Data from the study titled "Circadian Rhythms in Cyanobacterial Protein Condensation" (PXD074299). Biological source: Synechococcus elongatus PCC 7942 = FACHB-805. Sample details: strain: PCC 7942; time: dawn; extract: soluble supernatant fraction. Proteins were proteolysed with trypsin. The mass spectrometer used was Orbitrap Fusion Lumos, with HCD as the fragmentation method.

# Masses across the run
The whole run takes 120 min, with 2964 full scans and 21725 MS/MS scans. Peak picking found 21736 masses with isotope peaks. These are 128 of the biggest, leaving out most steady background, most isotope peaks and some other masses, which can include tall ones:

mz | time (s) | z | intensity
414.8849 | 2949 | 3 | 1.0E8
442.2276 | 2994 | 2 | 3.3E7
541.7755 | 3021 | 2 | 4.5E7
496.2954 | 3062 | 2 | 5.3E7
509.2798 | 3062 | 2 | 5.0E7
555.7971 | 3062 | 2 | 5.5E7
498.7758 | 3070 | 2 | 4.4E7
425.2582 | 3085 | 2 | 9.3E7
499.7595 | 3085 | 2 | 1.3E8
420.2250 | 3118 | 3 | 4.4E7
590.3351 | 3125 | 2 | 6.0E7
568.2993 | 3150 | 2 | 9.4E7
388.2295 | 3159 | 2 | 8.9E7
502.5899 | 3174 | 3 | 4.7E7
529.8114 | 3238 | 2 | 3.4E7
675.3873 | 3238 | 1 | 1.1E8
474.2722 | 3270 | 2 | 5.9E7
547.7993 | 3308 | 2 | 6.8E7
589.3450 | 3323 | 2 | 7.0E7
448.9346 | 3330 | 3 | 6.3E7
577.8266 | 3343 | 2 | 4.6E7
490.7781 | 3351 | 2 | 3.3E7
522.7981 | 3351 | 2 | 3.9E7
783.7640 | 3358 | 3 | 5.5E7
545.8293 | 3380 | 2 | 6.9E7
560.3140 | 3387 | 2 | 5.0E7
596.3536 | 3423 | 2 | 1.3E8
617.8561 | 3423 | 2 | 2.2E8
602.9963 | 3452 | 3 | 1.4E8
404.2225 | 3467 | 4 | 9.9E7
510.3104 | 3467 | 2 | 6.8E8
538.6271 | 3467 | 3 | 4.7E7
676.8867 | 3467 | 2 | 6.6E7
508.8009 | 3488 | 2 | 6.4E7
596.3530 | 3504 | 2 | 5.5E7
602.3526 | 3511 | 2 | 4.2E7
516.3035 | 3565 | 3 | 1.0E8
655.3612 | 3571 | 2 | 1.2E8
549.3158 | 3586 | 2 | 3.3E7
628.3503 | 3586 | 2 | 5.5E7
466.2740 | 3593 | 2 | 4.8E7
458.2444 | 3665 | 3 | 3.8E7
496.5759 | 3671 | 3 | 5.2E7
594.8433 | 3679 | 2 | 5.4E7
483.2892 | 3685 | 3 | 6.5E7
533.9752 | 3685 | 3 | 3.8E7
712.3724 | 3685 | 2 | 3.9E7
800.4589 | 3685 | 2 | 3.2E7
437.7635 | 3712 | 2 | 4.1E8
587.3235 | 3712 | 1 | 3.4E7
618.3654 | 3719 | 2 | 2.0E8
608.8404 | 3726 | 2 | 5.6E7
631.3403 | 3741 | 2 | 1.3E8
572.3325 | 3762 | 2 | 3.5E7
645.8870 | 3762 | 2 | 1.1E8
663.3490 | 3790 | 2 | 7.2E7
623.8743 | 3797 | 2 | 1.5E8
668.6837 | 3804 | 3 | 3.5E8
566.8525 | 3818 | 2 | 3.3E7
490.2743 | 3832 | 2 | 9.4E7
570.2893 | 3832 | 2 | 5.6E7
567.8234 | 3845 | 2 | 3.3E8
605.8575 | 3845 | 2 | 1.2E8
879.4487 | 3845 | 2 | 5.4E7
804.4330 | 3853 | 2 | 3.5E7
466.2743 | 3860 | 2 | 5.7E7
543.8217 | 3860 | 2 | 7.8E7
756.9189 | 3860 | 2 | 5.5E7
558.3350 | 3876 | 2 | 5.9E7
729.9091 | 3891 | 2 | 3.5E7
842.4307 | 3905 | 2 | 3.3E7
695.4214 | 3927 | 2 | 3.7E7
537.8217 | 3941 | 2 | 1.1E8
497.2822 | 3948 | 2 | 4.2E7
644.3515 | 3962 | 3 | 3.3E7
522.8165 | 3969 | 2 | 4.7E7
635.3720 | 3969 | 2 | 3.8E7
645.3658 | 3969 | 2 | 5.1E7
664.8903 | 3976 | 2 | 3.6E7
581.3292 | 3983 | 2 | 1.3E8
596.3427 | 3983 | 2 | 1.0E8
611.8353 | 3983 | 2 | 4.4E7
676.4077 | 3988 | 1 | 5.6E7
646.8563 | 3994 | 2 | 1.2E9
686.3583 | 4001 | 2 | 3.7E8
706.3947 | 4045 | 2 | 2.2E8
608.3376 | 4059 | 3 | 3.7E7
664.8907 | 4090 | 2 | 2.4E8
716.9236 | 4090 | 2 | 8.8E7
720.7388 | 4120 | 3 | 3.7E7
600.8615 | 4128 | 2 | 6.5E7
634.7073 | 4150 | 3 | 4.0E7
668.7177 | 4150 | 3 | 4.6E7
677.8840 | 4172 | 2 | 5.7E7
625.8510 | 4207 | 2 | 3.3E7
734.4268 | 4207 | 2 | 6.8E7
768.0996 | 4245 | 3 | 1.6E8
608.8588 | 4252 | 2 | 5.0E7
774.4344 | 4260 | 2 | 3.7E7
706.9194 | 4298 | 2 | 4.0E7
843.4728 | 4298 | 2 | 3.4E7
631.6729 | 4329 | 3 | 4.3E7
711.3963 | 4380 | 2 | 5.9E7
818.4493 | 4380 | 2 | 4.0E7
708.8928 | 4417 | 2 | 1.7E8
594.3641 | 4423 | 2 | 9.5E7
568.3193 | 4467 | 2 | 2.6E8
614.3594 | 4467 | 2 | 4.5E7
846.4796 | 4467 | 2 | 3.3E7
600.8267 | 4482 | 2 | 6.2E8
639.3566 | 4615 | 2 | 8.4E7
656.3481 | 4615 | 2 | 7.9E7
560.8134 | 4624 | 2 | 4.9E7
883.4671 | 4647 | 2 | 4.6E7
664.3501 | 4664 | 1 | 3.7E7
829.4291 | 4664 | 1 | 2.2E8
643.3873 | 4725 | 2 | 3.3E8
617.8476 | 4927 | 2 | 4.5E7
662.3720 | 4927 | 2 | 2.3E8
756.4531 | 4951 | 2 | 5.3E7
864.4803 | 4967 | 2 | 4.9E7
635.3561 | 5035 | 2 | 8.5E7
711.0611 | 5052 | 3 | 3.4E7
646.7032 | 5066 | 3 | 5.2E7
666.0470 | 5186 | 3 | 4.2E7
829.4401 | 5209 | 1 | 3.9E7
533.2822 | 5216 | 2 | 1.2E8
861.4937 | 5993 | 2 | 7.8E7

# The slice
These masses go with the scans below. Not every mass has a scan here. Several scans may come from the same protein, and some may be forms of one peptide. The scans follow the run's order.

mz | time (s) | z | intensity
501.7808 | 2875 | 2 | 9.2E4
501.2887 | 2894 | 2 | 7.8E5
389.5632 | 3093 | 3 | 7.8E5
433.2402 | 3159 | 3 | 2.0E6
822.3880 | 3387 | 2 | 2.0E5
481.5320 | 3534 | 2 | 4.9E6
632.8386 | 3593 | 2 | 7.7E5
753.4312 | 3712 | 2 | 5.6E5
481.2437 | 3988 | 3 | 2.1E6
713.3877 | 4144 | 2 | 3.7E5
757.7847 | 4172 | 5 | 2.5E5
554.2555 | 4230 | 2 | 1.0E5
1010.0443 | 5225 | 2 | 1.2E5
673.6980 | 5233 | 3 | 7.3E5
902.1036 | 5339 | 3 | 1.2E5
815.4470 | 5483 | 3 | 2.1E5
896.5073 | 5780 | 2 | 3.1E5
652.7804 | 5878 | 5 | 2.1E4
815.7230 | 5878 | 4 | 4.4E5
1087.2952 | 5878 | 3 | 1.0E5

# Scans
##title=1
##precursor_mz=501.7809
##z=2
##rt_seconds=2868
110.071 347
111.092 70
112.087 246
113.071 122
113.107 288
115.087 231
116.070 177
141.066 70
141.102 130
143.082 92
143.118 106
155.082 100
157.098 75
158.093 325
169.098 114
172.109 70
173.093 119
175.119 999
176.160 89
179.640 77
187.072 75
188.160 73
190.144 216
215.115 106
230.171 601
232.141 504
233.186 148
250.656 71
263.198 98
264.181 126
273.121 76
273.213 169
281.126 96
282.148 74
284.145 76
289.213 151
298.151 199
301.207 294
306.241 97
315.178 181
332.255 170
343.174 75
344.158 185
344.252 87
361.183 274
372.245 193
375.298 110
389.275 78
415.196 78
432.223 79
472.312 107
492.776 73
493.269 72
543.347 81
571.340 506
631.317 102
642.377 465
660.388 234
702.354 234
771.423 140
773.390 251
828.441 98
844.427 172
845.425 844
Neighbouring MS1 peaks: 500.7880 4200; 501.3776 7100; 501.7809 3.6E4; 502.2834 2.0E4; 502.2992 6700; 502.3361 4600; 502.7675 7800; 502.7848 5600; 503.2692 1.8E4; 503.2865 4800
Candidate peptides:
#1 [+229.1629]-AAQAAQ[+0.9840]GR [99%]
From: Uncharacterized protein SEE0036 (SEE0036, Q8KPQ8)
Peaks accounted for: 112.087 [imm. R-NH3], 115.087 [AA-CO internal], 143.082 [AA internal], 158.093 [y1-NH3], 175.119 [y1], 187.072 [Q[+0.9840]G internal], 215.115 [y2-NH3], 230.171 [tag ion], 232.141 [y2], 273.213 [a1], 301.207 [b1], 343.174 [y3-H2O], 344.158 [y3-NH3], 344.252 [a2], 361.183 [y3], 372.245 [b2], 415.196 [y4-NH3], 432.223 [y4], 472.312 [a3], 492.776 [parent-H2O²⁺], 493.269 [parent-NH3²⁺], 543.347 [a4], 571.340 [b4], 631.317 [y6], 642.377 [b5], 702.354 [y7], 771.423 [b6], 828.441 [b7]

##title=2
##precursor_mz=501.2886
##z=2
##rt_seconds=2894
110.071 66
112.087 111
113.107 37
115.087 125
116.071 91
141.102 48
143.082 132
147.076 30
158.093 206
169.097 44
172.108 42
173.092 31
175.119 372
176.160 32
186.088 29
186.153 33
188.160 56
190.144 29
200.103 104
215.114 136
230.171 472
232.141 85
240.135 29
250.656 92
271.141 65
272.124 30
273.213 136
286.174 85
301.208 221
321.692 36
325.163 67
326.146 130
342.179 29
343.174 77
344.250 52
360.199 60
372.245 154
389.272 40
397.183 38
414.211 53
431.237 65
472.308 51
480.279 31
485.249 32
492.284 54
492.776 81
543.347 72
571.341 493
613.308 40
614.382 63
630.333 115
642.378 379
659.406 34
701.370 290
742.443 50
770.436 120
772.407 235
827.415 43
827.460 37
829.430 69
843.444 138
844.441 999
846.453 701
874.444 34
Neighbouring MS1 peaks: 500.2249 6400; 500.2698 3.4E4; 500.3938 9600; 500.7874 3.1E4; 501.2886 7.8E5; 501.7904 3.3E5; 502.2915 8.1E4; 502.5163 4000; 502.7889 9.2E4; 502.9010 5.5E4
Against scan 1, the neutral mass is about 0.98 Da lighter. Recurring here: that scan's b1, b2, b4, b5, y1 and y2. Shifted by that mass: that scan's b6 to 770.436, b7 to 827.460, y3 to 360.199, y4 to 431.237, y6 to 630.333.
Candidate peptides:
#1 [+229.1629]-AAQAAQGR [99%]
From: Uncharacterized protein SEE0036 (SEE0036, Q8KPQ8)
Peaks accounted for: 112.087 [imm. R-NH3], 115.087 [AA-CO internal], 143.082 [AA internal], 158.093 [y1-NH3], 172.108 [AQ-CO internal], 175.119 [y1], 186.088 [QG internal], 200.103 [AQ internal], 215.114 [y2-NH3], 230.171 [tag ion], 232.141 [y2], 271.141 [AQA internal], 273.213 [a1], 301.208 [b1], 342.179 [AQAA internal], 343.174 [y3-NH3], 344.250 [a2], 360.199 [y3], 372.245 [b2], 414.211 [y4-NH3], 431.237 [y4], 472.308 [a3], 485.249 [y5-NH3], 492.284 [parent-H2O²⁺], 492.776 [parent-NH3²⁺], 543.347 [a4], 571.341 [b4], 613.308 [y6-NH3], 614.382 [a5], 630.333 [y6], 642.378 [b5], 701.370 [y7], 742.443 [a6], 770.436 [b6], 827.460 [b7]

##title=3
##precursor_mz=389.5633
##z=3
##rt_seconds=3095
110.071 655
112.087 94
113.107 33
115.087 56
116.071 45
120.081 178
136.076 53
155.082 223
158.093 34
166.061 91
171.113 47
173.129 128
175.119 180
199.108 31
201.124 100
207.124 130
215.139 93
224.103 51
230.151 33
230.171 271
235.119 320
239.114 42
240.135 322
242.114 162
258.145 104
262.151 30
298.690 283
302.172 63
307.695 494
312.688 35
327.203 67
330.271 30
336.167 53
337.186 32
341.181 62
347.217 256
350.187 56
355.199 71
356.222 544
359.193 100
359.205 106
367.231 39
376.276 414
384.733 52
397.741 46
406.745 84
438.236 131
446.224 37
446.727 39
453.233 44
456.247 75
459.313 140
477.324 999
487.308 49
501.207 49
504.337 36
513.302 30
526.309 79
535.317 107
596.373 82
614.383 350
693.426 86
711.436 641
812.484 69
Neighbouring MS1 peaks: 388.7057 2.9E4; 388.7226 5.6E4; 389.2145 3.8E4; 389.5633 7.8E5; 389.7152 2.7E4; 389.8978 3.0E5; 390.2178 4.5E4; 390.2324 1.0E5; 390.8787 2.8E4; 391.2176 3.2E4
Candidate peptides:
#1 [+229.1629]-SPVTPPPSR [98%]
From: N-acetylmuramoyl-L-alanine amidase (Synpcc7942_2360, Q31KM9)
Peaks accounted for: 112.087 [imm. R-NH3], 158.093 [y1-NH3], 175.119 [y1], 230.171 [tag ion], 262.151 [y2], 341.181 [y3-H2O], 359.205 [y3], 438.236 [y4-H2O], 456.247 [y4], 535.317 [y5-H2O], 596.373 [b4-H2O], 614.383 [b4], 693.426 [b5-H2O], 711.436 [b5]

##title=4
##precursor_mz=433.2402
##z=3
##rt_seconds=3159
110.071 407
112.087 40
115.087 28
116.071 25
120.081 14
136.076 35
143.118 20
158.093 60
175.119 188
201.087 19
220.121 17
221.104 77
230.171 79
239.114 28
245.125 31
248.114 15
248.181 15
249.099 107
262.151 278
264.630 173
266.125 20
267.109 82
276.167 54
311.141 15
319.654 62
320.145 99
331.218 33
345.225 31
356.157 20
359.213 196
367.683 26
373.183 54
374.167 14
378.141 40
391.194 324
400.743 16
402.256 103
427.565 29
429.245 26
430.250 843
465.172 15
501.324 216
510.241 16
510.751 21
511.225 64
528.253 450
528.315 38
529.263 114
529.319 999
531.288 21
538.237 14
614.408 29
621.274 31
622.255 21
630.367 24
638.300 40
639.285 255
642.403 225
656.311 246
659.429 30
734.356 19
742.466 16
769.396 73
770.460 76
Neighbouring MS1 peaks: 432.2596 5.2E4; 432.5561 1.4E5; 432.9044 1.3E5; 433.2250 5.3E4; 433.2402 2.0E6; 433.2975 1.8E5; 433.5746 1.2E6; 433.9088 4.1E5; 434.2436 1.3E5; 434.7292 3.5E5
Candidate peptides:
#1 [+229.1629]-EAVIQHESR [99%]
From: Cyclic nucleotide-binding domain (cNMP-BD) protein (Synpcc7942_0235, Q31RQ2)
Peaks accounted for: 110.071 [imm. H], 112.087 [imm. R-NH3], 158.093 [y1-NH3], 175.119 [y1], 230.171 [tag ion], 239.114 [HE-CO internal], 245.125 [y2-NH3], 249.099 [HE-H2O internal], 262.151 [y2], 264.630 [y4²⁺], 266.125 [QH internal], 267.109 [HE internal], 319.654 [y5-H2O²⁺], 320.145 [y5-NH3²⁺], 331.218 [a1], 359.213 [b1], 373.183 [y3-H2O], 374.167 [y3-NH3], 391.194 [y3], 402.256 [a2], 427.565 [parent-NH3³⁺], 430.250 [b2], 501.324 [a3], 510.241 [y4-H2O], 511.225 [y4-NH3], 528.253 [y4], 529.263 [y4 13C], 529.319 [b3], 614.408 [a4], 638.300 [y5-H2O], 639.285 [y5-NH3], 642.403 [b4], 656.311 [y5], 742.466 [a5], 769.396 [y6], 770.460 [b5]

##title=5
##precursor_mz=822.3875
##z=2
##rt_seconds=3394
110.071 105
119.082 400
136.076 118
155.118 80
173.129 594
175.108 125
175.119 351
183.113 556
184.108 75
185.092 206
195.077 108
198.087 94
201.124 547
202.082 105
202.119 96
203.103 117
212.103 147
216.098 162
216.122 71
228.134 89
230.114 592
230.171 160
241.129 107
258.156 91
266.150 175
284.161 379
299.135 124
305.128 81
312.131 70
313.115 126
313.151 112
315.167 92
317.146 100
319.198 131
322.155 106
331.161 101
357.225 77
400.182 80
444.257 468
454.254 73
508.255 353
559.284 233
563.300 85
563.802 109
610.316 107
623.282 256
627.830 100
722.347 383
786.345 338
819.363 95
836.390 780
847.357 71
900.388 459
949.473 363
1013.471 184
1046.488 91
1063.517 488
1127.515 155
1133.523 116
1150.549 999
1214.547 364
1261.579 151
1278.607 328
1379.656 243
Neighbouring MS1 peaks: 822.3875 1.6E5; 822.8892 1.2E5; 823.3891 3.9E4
Candidate peptides:
#1 VTTQSNLNYDSVM[+15.9949]R [99%]
From: Uncharacterized protein SEE0036 (SEE0036, Q8KPQ8)
Peaks accounted for: 136.076 [imm. Y], 173.129 [a2], 175.119 [y1], 183.113 [b2-H2O], 201.124 [b2], 258.156 [y2-CH4SO], 284.161 [b3-H2O], 299.135 [TQS-H2O internal], 305.128 [y2-NH3], 313.151 [TTQ-H2O internal], 315.167 [SNL internal], 317.146 [TQS internal], 322.155 [y2], 331.161 [TTQ internal], 357.225 [y3-CH4SO], 444.257 [y4-CH4SO], 508.255 [y4], 559.284 [y5-CH4SO], 623.282 [y5], 722.347 [y6-CH4SO], 786.345 [y6], 836.390 [y7-CH4SO], 900.388 [y7], 949.473 [y8-CH4SO], 1013.471 [y8], 1063.517 [y9-CH4SO], 1127.515 [y9], 1150.549 [y10-CH4SO], 1214.547 [y10], 1278.607 [y11-CH4SO], 1379.656 [y12-CH4SO]

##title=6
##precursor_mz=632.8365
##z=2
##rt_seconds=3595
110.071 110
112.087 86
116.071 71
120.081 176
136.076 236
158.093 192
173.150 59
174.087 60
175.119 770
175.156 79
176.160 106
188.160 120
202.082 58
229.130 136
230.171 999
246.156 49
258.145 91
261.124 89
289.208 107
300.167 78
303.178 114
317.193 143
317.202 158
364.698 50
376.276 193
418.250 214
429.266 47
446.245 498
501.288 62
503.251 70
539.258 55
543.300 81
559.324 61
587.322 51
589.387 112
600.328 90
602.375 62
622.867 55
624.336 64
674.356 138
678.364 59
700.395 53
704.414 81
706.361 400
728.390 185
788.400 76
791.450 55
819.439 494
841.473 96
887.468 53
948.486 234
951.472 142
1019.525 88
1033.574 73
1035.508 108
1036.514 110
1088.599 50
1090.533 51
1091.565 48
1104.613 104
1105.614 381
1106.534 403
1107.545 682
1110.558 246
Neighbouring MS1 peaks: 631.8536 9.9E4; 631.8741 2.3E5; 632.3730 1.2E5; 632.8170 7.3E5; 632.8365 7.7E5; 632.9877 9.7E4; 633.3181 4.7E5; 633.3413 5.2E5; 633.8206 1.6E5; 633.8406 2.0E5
Candidate peptides:
#1 [+229.1629]-SEPYIEAAR [90%]
From: Probable oligopeptides ABC transporter permease protein (Synpcc7942_2052, Q31LI7)
Peaks accounted for: 112.087 [imm. R-NH3], 136.076 [imm. Y], 158.093 [y1-NH3], 175.119 [y1], 229.130 [y2-NH3], 230.171 [tag ion], 246.156 [y2], 289.208 [a1], 300.167 [y3-NH3], 317.193 [y3], 317.202 [b1], 418.250 [a2], 446.245 [b2], 503.251 [EPYI internal], 543.300 [b3], 559.324 [y5], 678.364 [a4], 706.361 [b4], 791.450 [a5], 819.439 [b5], 948.486 [b6], 1019.525 [b7]
Looks chimeric with: [+229.1629]-SEIDNVK[+229.1629]/2 at m/z 631.87, with 376.276 [y1], 589.387 [y3], 674.356 [b4], 704.414 [y4], 788.400 [b5], 887.468 [b6]

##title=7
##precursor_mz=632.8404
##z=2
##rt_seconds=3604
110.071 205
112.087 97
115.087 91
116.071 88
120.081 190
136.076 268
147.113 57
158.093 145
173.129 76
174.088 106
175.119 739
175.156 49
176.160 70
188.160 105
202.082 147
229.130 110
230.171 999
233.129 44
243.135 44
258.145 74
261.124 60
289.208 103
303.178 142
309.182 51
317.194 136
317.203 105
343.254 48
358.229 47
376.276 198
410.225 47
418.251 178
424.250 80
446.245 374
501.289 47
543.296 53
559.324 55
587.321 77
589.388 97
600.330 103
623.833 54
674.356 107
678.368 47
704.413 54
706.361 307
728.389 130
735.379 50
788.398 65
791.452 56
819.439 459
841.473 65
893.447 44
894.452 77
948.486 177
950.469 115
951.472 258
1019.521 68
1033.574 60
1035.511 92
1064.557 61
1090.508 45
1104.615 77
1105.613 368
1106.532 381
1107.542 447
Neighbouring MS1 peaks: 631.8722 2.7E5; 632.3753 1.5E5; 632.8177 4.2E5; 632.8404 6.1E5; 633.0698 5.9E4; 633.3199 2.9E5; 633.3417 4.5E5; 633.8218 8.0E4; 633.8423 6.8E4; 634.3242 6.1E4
Same precursor as scan 6 and at about the same time. Shared peaks include scan 6's b3, b4, b5, b6, b7, y1, y3 and y5.
Candidate peptides:
#1 [+229.1629]-SEPYIEAAR [99%]
From: Probable oligopeptides ABC transporter permease protein (Synpcc7942_2052, Q31LI7)
Peaks accounted for: 112.087 [imm. R-NH3], 136.076 [imm. Y], 158.093 [y1-NH3], 175.119 [y1], 229.130 [y2-NH3], 230.171 [tag ion], 289.208 [a1], 317.194 [y3], 317.203 [b1], 410.225 [y7²⁺], 418.251 [a2], 446.245 [b2], 543.296 [b3], 559.324 [y5], 623.833 [parent-H2O²⁺], 678.368 [a4], 706.361 [b4], 791.452 [a5], 819.439 [b5], 948.486 [b6], 1019.521 [b7]

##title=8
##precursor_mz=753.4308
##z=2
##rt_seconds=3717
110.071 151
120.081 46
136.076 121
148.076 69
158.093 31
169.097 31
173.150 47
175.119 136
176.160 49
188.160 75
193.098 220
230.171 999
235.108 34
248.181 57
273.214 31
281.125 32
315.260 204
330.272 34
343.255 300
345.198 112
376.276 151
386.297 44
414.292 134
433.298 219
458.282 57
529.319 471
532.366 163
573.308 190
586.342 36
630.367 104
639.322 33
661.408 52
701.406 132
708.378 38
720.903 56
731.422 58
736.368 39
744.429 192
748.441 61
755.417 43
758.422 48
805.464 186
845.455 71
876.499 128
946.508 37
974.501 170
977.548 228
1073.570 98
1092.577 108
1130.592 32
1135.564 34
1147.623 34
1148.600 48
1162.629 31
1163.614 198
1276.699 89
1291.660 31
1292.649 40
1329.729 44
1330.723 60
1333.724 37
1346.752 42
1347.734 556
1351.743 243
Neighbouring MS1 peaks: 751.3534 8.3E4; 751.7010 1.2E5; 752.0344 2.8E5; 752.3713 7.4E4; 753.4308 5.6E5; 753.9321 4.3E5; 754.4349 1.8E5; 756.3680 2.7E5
Candidate peptides:
#1 [+229.1629]-LADTAGSEVGK[+229.1629] [99%]
From: TIGR00297 family protein (Synpcc7942_0257, Q31RN0)
Peaks accounted for: 230.171 [tag ion], 315.260 [a1], 343.255 [b1], 376.276 [y1], 386.297 [a2], 414.292 [b2], 433.298 [y2], 529.319 [b3], 532.366 [y3], 573.308 [y10-H2O²⁺], 630.367 [b4], 661.408 [y4], 701.406 [b5], 731.422 [y5-NH3], 744.429 [parent-H2O²⁺], 748.441 [y5], 758.422 [b6], 805.464 [y6], 845.455 [b7], 876.499 [y7], 946.508 [a8], 974.501 [b8], 977.548 [y8], 1073.570 [b9], 1092.577 [y9], 1130.592 [b10], 1163.614 [y10]

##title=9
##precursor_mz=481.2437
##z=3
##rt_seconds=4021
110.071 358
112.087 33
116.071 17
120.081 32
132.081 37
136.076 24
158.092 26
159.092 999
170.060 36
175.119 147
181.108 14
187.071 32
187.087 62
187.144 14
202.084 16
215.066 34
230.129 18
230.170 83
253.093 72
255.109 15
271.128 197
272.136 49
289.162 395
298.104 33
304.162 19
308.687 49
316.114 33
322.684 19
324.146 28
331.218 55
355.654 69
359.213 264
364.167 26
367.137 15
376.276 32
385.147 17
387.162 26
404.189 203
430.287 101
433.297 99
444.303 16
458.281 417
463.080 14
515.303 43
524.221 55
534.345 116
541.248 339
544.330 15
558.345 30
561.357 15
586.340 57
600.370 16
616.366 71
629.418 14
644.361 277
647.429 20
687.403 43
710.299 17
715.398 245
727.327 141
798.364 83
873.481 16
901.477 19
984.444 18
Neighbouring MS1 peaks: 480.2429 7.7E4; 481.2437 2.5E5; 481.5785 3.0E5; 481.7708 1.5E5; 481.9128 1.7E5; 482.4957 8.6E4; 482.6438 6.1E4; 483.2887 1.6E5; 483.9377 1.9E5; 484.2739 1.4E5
Candidate peptides:
#1 [+229.1629]-EVWAWHDNR [99%]
From: Uncharacterized protein (Synpcc7942_1039, Q31PF0)
Peaks accounted for: 110.071 [imm. H], 112.087 [imm. R-NH3], 158.092 [y1-NH3], 159.092 [imm. W], 175.119 [y1], 230.170 [tag ion], 253.093 [HD internal], 271.128 [y4²⁺], 272.136 [y2-NH3], 289.162 [y2], 324.146 [WH internal], 331.218 [a1], 355.654 [y5-NH3²⁺], 359.213 [b1], 364.167 [y5²⁺], 367.137 [HDN internal], 387.162 [y3-NH3], 404.189 [y3], 430.287 [a2], 458.281 [b2], 524.221 [y4-NH3], 541.248 [y4], 616.366 [a3], 644.361 [b3], 687.403 [a4], 710.299 [y5-NH3], 715.398 [b4], 727.327 [y5], 798.364 [y6], 873.481 [a5], 901.477 [b5], 984.444 [y7]

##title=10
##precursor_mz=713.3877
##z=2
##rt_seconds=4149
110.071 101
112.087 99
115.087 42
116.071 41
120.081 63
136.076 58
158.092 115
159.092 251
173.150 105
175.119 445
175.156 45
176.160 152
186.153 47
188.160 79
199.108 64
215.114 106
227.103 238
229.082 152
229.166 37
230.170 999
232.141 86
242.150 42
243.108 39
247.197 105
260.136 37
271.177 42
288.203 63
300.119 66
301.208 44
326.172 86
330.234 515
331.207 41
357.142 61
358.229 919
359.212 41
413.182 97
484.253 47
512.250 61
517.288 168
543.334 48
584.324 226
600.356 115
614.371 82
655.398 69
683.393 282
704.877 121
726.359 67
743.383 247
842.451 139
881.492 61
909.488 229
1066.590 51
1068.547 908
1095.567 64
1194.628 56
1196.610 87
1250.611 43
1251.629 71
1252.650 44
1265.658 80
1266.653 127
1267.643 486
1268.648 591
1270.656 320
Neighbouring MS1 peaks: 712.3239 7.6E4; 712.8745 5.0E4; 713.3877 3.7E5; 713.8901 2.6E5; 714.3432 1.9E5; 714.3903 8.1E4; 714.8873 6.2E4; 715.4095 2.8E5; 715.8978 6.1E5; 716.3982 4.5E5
Candidate peptides:
#1 [+229.1629]-QPEVPEWVGR [99%]
From: MAPEG family protein (Synpcc7942_0523, Q31QW4)
Peaks accounted for: 112.087 [imm. R-NH3], 158.092 [y1-NH3], 159.092 [imm. W], 175.119 [y1], 199.108 [PE-CO internal], 215.114 [y2-NH3], 227.103 [PE internal], 230.170 [tag ion], 232.141 [y2], 326.172 [PEV internal], 330.234 [a1], 331.207 [y3], 358.229 [b1], 413.182 [PEW internal], 512.250 [VPEW internal], 517.288 [y4], 584.324 [b3], 655.398 [a4], 683.393 [b4], 704.877 [parent-NH3²⁺], 726.359 [y6-NH3], 743.383 [y6], 842.451 [y7], 881.492 [a6], 909.488 [b6], 1068.547 [y9], 1095.567 [b7], 1194.628 [b8]

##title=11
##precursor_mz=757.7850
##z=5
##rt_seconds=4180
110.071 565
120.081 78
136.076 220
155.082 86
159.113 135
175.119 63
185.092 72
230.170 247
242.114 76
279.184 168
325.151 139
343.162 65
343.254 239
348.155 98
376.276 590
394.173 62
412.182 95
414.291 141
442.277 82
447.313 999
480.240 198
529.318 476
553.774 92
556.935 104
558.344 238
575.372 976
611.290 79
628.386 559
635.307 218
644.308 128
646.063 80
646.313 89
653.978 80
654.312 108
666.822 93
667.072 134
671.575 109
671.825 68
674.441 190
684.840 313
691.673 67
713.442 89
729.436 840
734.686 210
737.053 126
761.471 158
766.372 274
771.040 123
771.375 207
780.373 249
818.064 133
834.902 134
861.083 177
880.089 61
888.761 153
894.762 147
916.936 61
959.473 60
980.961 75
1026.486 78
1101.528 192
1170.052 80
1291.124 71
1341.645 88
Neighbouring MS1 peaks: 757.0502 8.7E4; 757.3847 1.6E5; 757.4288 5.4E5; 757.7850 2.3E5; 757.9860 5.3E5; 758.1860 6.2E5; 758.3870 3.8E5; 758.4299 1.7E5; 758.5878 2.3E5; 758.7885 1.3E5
Candidate peptides:
#1 [+229.1629]-RSQNEDFYVYHYQLEHLETPSGTSVQAK[+229.1629] [99%]
From: Protein serine/threonine phosphatase (Synpcc7942_1515, Q31N24)
Peaks accounted for: 110.071 [imm. H], 120.081 [imm. F], 136.076 [imm. Y], 185.092 [PS internal], 230.170 [tag ion], 242.114 [PSG internal], 343.162 [TPSG internal], 376.276 [y1], 447.313 [y2], 480.240 [b6²⁺], 553.774 [b7²⁺], 556.935 [b11³⁺], 558.344 [y3-NH3], 575.372 [y3], 611.290 [b12³⁺], 635.307 [b8²⁺], 653.978 [b13³⁺], 654.312 [b13³⁺ 13C], 674.441 [y4], 684.840 [b9²⁺], 691.673 [b14³⁺], 734.686 [b15³⁺], 761.471 [y5], 766.372 [b10²⁺], 780.373 [b16³⁺], 818.064 [b17³⁺], 834.902 [b11²⁺], 861.083 [b18³⁺], 894.762 [b19³⁺], 959.473 [b6], 1101.528 [b15²⁺], 1170.052 [b16²⁺], 1291.124 [b18²⁺], 1341.645 [b19²⁺]

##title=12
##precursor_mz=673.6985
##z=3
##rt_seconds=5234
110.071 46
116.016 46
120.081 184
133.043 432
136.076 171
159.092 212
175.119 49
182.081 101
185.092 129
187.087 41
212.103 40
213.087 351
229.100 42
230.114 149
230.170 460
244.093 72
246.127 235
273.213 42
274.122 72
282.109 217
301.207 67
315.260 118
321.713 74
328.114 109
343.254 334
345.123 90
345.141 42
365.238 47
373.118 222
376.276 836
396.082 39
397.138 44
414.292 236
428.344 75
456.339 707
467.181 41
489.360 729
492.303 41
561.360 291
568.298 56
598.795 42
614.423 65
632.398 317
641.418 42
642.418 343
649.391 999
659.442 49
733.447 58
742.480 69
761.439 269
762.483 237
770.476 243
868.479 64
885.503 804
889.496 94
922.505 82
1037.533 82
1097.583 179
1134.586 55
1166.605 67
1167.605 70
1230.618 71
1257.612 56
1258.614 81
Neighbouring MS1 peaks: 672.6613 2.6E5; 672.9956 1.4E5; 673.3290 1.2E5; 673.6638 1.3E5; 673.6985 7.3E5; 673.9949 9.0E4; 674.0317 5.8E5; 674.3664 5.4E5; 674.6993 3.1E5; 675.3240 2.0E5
Candidate peptides:
#1 [+229.1629]-LLWQDPDC[+57.0215]LC[+57.0215]LK[+229.1629] [99%]
From: Hfq-related domain-containing protein (Synpcc7942_1926, Q31LW3)
Peaks accounted for: 133.043 [imm. C(cam)], 159.092 [imm. W], 185.092 [DP-CO internal], 213.087 [DP internal], 230.170 [tag ion], 244.093 [QD internal], 246.127 [C[+57.0215]L-CO internal], 274.122 [C[+57.0215]L internal], 315.260 [a1], 328.114 [DPD internal], 343.254 [b1], 373.118 [PDC[+57.0215] internal], 376.276 [y1], 428.344 [a2], 456.339 [b2], 489.360 [y2], 614.423 [a3], 642.418 [b3], 649.391 [y3], 742.480 [a4], 770.476 [b4], 868.479 [b5-NH3], 885.503 [b5], 922.505 [y5], 1037.533 [y6], 1097.583 [b7], 1134.586 [y7], 1257.612 [b8], 1258.614 [b8 13C]

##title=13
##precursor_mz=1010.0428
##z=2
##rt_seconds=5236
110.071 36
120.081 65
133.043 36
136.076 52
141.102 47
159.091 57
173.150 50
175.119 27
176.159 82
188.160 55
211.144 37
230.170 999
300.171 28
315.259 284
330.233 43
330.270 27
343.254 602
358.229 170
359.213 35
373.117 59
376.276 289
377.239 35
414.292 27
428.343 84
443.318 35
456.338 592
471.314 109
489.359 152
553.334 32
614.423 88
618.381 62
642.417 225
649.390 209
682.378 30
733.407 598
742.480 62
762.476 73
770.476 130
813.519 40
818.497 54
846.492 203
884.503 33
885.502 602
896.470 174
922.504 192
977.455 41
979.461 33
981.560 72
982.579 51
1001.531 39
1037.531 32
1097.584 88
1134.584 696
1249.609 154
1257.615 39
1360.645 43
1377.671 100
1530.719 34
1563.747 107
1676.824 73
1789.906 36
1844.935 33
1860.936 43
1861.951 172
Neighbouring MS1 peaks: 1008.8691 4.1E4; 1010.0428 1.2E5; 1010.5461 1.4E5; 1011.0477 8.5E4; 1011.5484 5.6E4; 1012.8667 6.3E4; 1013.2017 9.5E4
The same neutral mass as scan 12, in a different charge state and at about the same time. Shared peaks include that scan's b7, b8, y1, y2, y3, y5, y6 and y7.
Candidate peptides:
#1 [+229.1629]-LLWQDPDC[+57.0215]LC[+57.0215]LK[+229.1629] [99%]
From: Hfq-related domain-containing protein (Synpcc7942_1926, Q31LW3)
Peaks accounted for: 133.043 [imm. C(cam)], 159.091 [imm. W], 230.170 [tag ion], 300.171 [LW internal], 315.259 [a1], 343.254 [b1], 373.117 [PDC[+57.0215] internal], 376.276 [y1], 428.343 [a2], 456.338 [b2], 489.359 [y2], 614.423 [a3], 642.417 [b3], 649.390 [y3], 742.480 [a4], 762.476 [y4], 770.476 [b4], 885.502 [b5], 922.504 [y5], 1001.531 [parent-NH3²⁺], 1037.531 [y6], 1097.584 [b7], 1134.584 [y7], 1249.609 [y8], 1257.615 [b8], 1360.645 [y9-NH3], 1377.671 [y9], 1530.719 [b10], 1563.747 [y10], 1676.824 [y11]

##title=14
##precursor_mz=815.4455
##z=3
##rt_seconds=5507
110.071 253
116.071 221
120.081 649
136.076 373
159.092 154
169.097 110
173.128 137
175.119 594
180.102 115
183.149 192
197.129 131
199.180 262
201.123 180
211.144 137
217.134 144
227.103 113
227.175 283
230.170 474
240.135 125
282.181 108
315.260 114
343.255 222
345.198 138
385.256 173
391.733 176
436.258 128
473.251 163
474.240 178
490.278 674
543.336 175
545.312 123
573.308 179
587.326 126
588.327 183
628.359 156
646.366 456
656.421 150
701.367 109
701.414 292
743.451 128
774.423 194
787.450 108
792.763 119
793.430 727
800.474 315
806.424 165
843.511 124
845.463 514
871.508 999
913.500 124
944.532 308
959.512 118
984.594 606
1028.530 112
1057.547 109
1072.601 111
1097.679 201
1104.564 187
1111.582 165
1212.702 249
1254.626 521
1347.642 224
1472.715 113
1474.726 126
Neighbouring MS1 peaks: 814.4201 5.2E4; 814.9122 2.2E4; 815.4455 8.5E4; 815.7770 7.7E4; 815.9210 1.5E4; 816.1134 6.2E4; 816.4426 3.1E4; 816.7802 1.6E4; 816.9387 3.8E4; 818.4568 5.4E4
Candidate peptides:
#1 [+229.1629]-LAELSGAIIDQC[+57.0215]VAQGVPFAR [99%]
From: succinate dehydrogenase (Synpcc7942_0641, Q31QJ6)
Peaks accounted for: 120.081 [imm. F], 173.128 [LS-CO internal], 175.119 [y1], 197.129 [VP internal], 199.180 [II-CO internal], 201.123 [LS internal], 227.175 [II internal], 230.170 [tag ion], 315.260 [a1], 343.255 [b1], 473.251 [y4-NH3], 490.278 [y4], 543.336 [b3], 646.366 [y6], 656.421 [b4], 701.367 [y20³⁺], 743.451 [b5], 774.423 [y7], 800.474 [b6], 843.511 [a7], 845.463 [y8], 871.508 [b7], 944.532 [y9], 984.594 [b8], 1097.679 [b9], 1104.564 [y10], 1212.702 [b10], 1347.642 [y12]

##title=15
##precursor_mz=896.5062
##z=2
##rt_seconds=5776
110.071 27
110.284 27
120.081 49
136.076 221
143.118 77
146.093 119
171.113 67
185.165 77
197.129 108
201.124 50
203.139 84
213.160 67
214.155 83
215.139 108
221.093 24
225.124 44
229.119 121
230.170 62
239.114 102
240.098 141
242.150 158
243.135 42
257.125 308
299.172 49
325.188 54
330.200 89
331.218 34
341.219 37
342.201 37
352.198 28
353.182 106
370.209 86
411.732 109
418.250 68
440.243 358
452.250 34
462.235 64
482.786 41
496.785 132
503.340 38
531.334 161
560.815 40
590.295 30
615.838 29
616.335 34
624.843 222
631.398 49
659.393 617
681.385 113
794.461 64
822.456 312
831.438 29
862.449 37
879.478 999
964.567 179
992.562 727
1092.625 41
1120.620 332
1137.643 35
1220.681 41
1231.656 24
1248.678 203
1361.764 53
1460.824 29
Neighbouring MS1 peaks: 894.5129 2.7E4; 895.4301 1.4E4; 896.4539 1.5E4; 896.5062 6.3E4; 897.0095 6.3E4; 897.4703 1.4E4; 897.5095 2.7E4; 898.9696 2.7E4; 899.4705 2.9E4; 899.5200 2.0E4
Candidate peptides:
#1 [+229.1629]-TSLQYGIQQLVEIA [99%]
From: Protein serine/threonine phosphatase (Synpcc7942_1515, Q31N24)
Peaks accounted for: 136.076 [imm. Y], 143.118 [GI-CO internal], 171.113 [GI internal], 185.165 [LV-CO internal], 201.124 [SL internal], 203.139 [y2], 213.160 [LV internal], 214.155 [LQ-CO internal], 215.139 [EI-CO internal], 221.093 [YG internal], 225.124 [EI-H2O internal], 229.119 [VE internal], 230.170 [tag ion], 242.150 [LQ internal], 243.135 [EI internal], 257.125 [QQ internal], 299.172 [GIQ internal], 331.218 [b1], 341.219 [QLV internal], 342.201 [LVE internal], 370.209 [IQQ internal], 418.250 [b2], 462.235 [LQYG internal], 503.340 [a3], 531.334 [b3], 631.398 [a4], 659.393 [b4], 794.461 [a5], 822.456 [b5], 862.449 [b6-NH3], 879.478 [b6], 964.567 [a7], 992.562 [b7], 1092.625 [a8], 1120.620 [b8], 1220.681 [a9], 1231.656 [b9-NH3], 1248.678 [b9], 1361.764 [b10], 1460.824 [b11]

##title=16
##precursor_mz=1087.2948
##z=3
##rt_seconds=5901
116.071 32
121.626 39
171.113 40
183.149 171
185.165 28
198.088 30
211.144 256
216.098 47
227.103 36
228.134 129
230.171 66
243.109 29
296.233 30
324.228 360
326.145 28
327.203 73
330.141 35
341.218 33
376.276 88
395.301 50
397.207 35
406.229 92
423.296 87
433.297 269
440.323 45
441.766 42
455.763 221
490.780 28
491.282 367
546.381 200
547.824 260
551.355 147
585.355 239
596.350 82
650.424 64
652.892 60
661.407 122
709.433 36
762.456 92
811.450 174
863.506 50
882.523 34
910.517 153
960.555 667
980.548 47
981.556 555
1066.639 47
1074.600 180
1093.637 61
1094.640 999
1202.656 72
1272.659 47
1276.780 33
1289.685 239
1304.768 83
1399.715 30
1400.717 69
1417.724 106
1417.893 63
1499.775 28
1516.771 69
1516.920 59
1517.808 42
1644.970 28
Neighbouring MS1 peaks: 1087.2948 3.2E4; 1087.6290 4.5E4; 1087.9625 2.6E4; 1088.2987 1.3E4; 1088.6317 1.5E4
Candidate peptides:
#1 [+229.1629]-LNQPEVAIPLLVQVVQSQNPTTDLGK[+229.1629] [99%]
From: Uncharacterized protein SEE0036 (SEE0036, Q8KPQ8)
Peaks accounted for: 171.113 [VA internal], 183.149 [IP-CO internal], 198.088 [QS-H2O internal], 211.144 [IP internal], 216.098 [QS internal], 227.103 [PE internal], 228.134 [VQ internal], 230.171 [tag ion], 243.109 [NQ internal], 324.228 [IPL internal], 327.203 [VQV internal], 330.141 [SQN internal], 341.218 [LVQ internal], 376.276 [y1], 397.207 [PEVA internal], 423.296 [PLLV internal], 433.297 [y2], 546.381 [y3], 551.355 [PLLVQ internal], 585.355 [b3], 650.424 [PLLVQV internal], 661.407 [y4], 762.456 [y5], 811.450 [b5], 863.506 [y6], 882.523 [a6], 910.517 [b6], 960.555 [y7], 981.556 [b7], 1066.639 [a8], 1074.600 [y8], 1094.640 [b8], 1202.656 [y9], 1272.659 [y10-NH3], 1276.780 [a10], 1289.685 [y10], 1304.768 [b10], 1400.717 [y11-NH3], 1516.920 [b12]

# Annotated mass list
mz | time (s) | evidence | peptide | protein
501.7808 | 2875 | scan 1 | [+229.1629]-AAQAAQ[+0.9840]GR | Uncharacterized protein SEE0036 (Q8KPQ8)
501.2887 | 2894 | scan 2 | [+229.1629]-AAQAAQGR | Uncharacterized protein SEE0036 (Q8KPQ8)
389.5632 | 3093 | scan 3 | [+229.1629]-SPVTPPPSR | N-acetylmuramoyl-L-alanine amidase (Q31KM9)
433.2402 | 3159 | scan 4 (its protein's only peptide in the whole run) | [+229.1629]-EAVIQHESR | Cyclic nucleotide-binding domain (cNMP-BD) protein (Q31RQ2) (rests on one peptide)
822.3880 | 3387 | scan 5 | VTTQSNLNYDSVM[+15.9949]R | Uncharacterized protein SEE0036 (Q8KPQ8)
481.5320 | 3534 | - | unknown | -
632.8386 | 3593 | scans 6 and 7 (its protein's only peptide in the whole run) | [+229.1629]-SEPYIEAAR | Probable oligopeptides ABC transporter permease protein (Q31LI7) (rests on one peptide)
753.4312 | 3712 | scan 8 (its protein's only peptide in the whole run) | [+229.1629]-LADTAGSEVGK[+229.1629] | TIGR00297 family protein (Q31RN0) (rests on one peptide)
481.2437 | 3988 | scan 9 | [+229.1629]-EVWAWHDNR | Uncharacterized protein (Q31PF0)
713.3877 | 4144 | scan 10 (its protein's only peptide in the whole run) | [+229.1629]-QPEVPEWVGR | MAPEG family protein (Q31QW4) (rests on one peptide)
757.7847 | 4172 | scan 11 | [+229.1629]-RSQNEDFYVYHYQLEHLETPSGTSVQAK[+229.1629] | Protein serine/threonine phosphatase (Q31N24)
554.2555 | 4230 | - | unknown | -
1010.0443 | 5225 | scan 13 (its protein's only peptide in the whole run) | [+229.1629]-LLWQDPDC[+57.0215]LC[+57.0215]LK[+229.1629] | Hfq-related domain-containing protein (Q31LW3) (rests on one peptide)
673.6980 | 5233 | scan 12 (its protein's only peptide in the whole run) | [+229.1629]-LLWQDPDC[+57.0215]LC[+57.0215]LK[+229.1629] | Hfq-related domain-containing protein (Q31LW3) (rests on one peptide)
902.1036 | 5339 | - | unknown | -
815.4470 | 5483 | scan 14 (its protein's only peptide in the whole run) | [+229.1629]-LAELSGAIIDQC[+57.0215]VAQGVPFAR | succinate dehydrogenase (Q31QJ6) (rests on one peptide)
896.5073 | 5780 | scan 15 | [+229.1629]-TSLQYGIQQLVEIA | Protein serine/threonine phosphatase (Q31N24)
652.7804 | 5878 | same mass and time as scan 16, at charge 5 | [+229.1629]-LNQPEVAIPLLVQVVQSQNPTTDLGK[+229.1629] | Uncharacterized protein SEE0036 (Q8KPQ8)
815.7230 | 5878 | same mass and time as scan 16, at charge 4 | [+229.1629]-LNQPEVAIPLLVQVVQSQNPTTDLGK[+229.1629] | Uncharacterized protein SEE0036 (Q8KPQ8)
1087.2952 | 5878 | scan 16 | [+229.1629]-LNQPEVAIPLLVQVVQSQNPTTDLGK[+229.1629] | Uncharacterized protein SEE0036 (Q8KPQ8)

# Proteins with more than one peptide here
- Scans 1, 2, 5 and 16: 3 peptides of Uncharacterized protein SEE0036 (SEE0036, Q8KPQ8). These scans cover residues 87-100, 157-164 and 178-203 of its 247 residues.
- Scans 11 and 15: 2 peptides of Protein serine/threonine phosphatase (Synpcc7942_1515, Q31N24). These scans cover residues 42-69 and 260-273 of its 299 residues.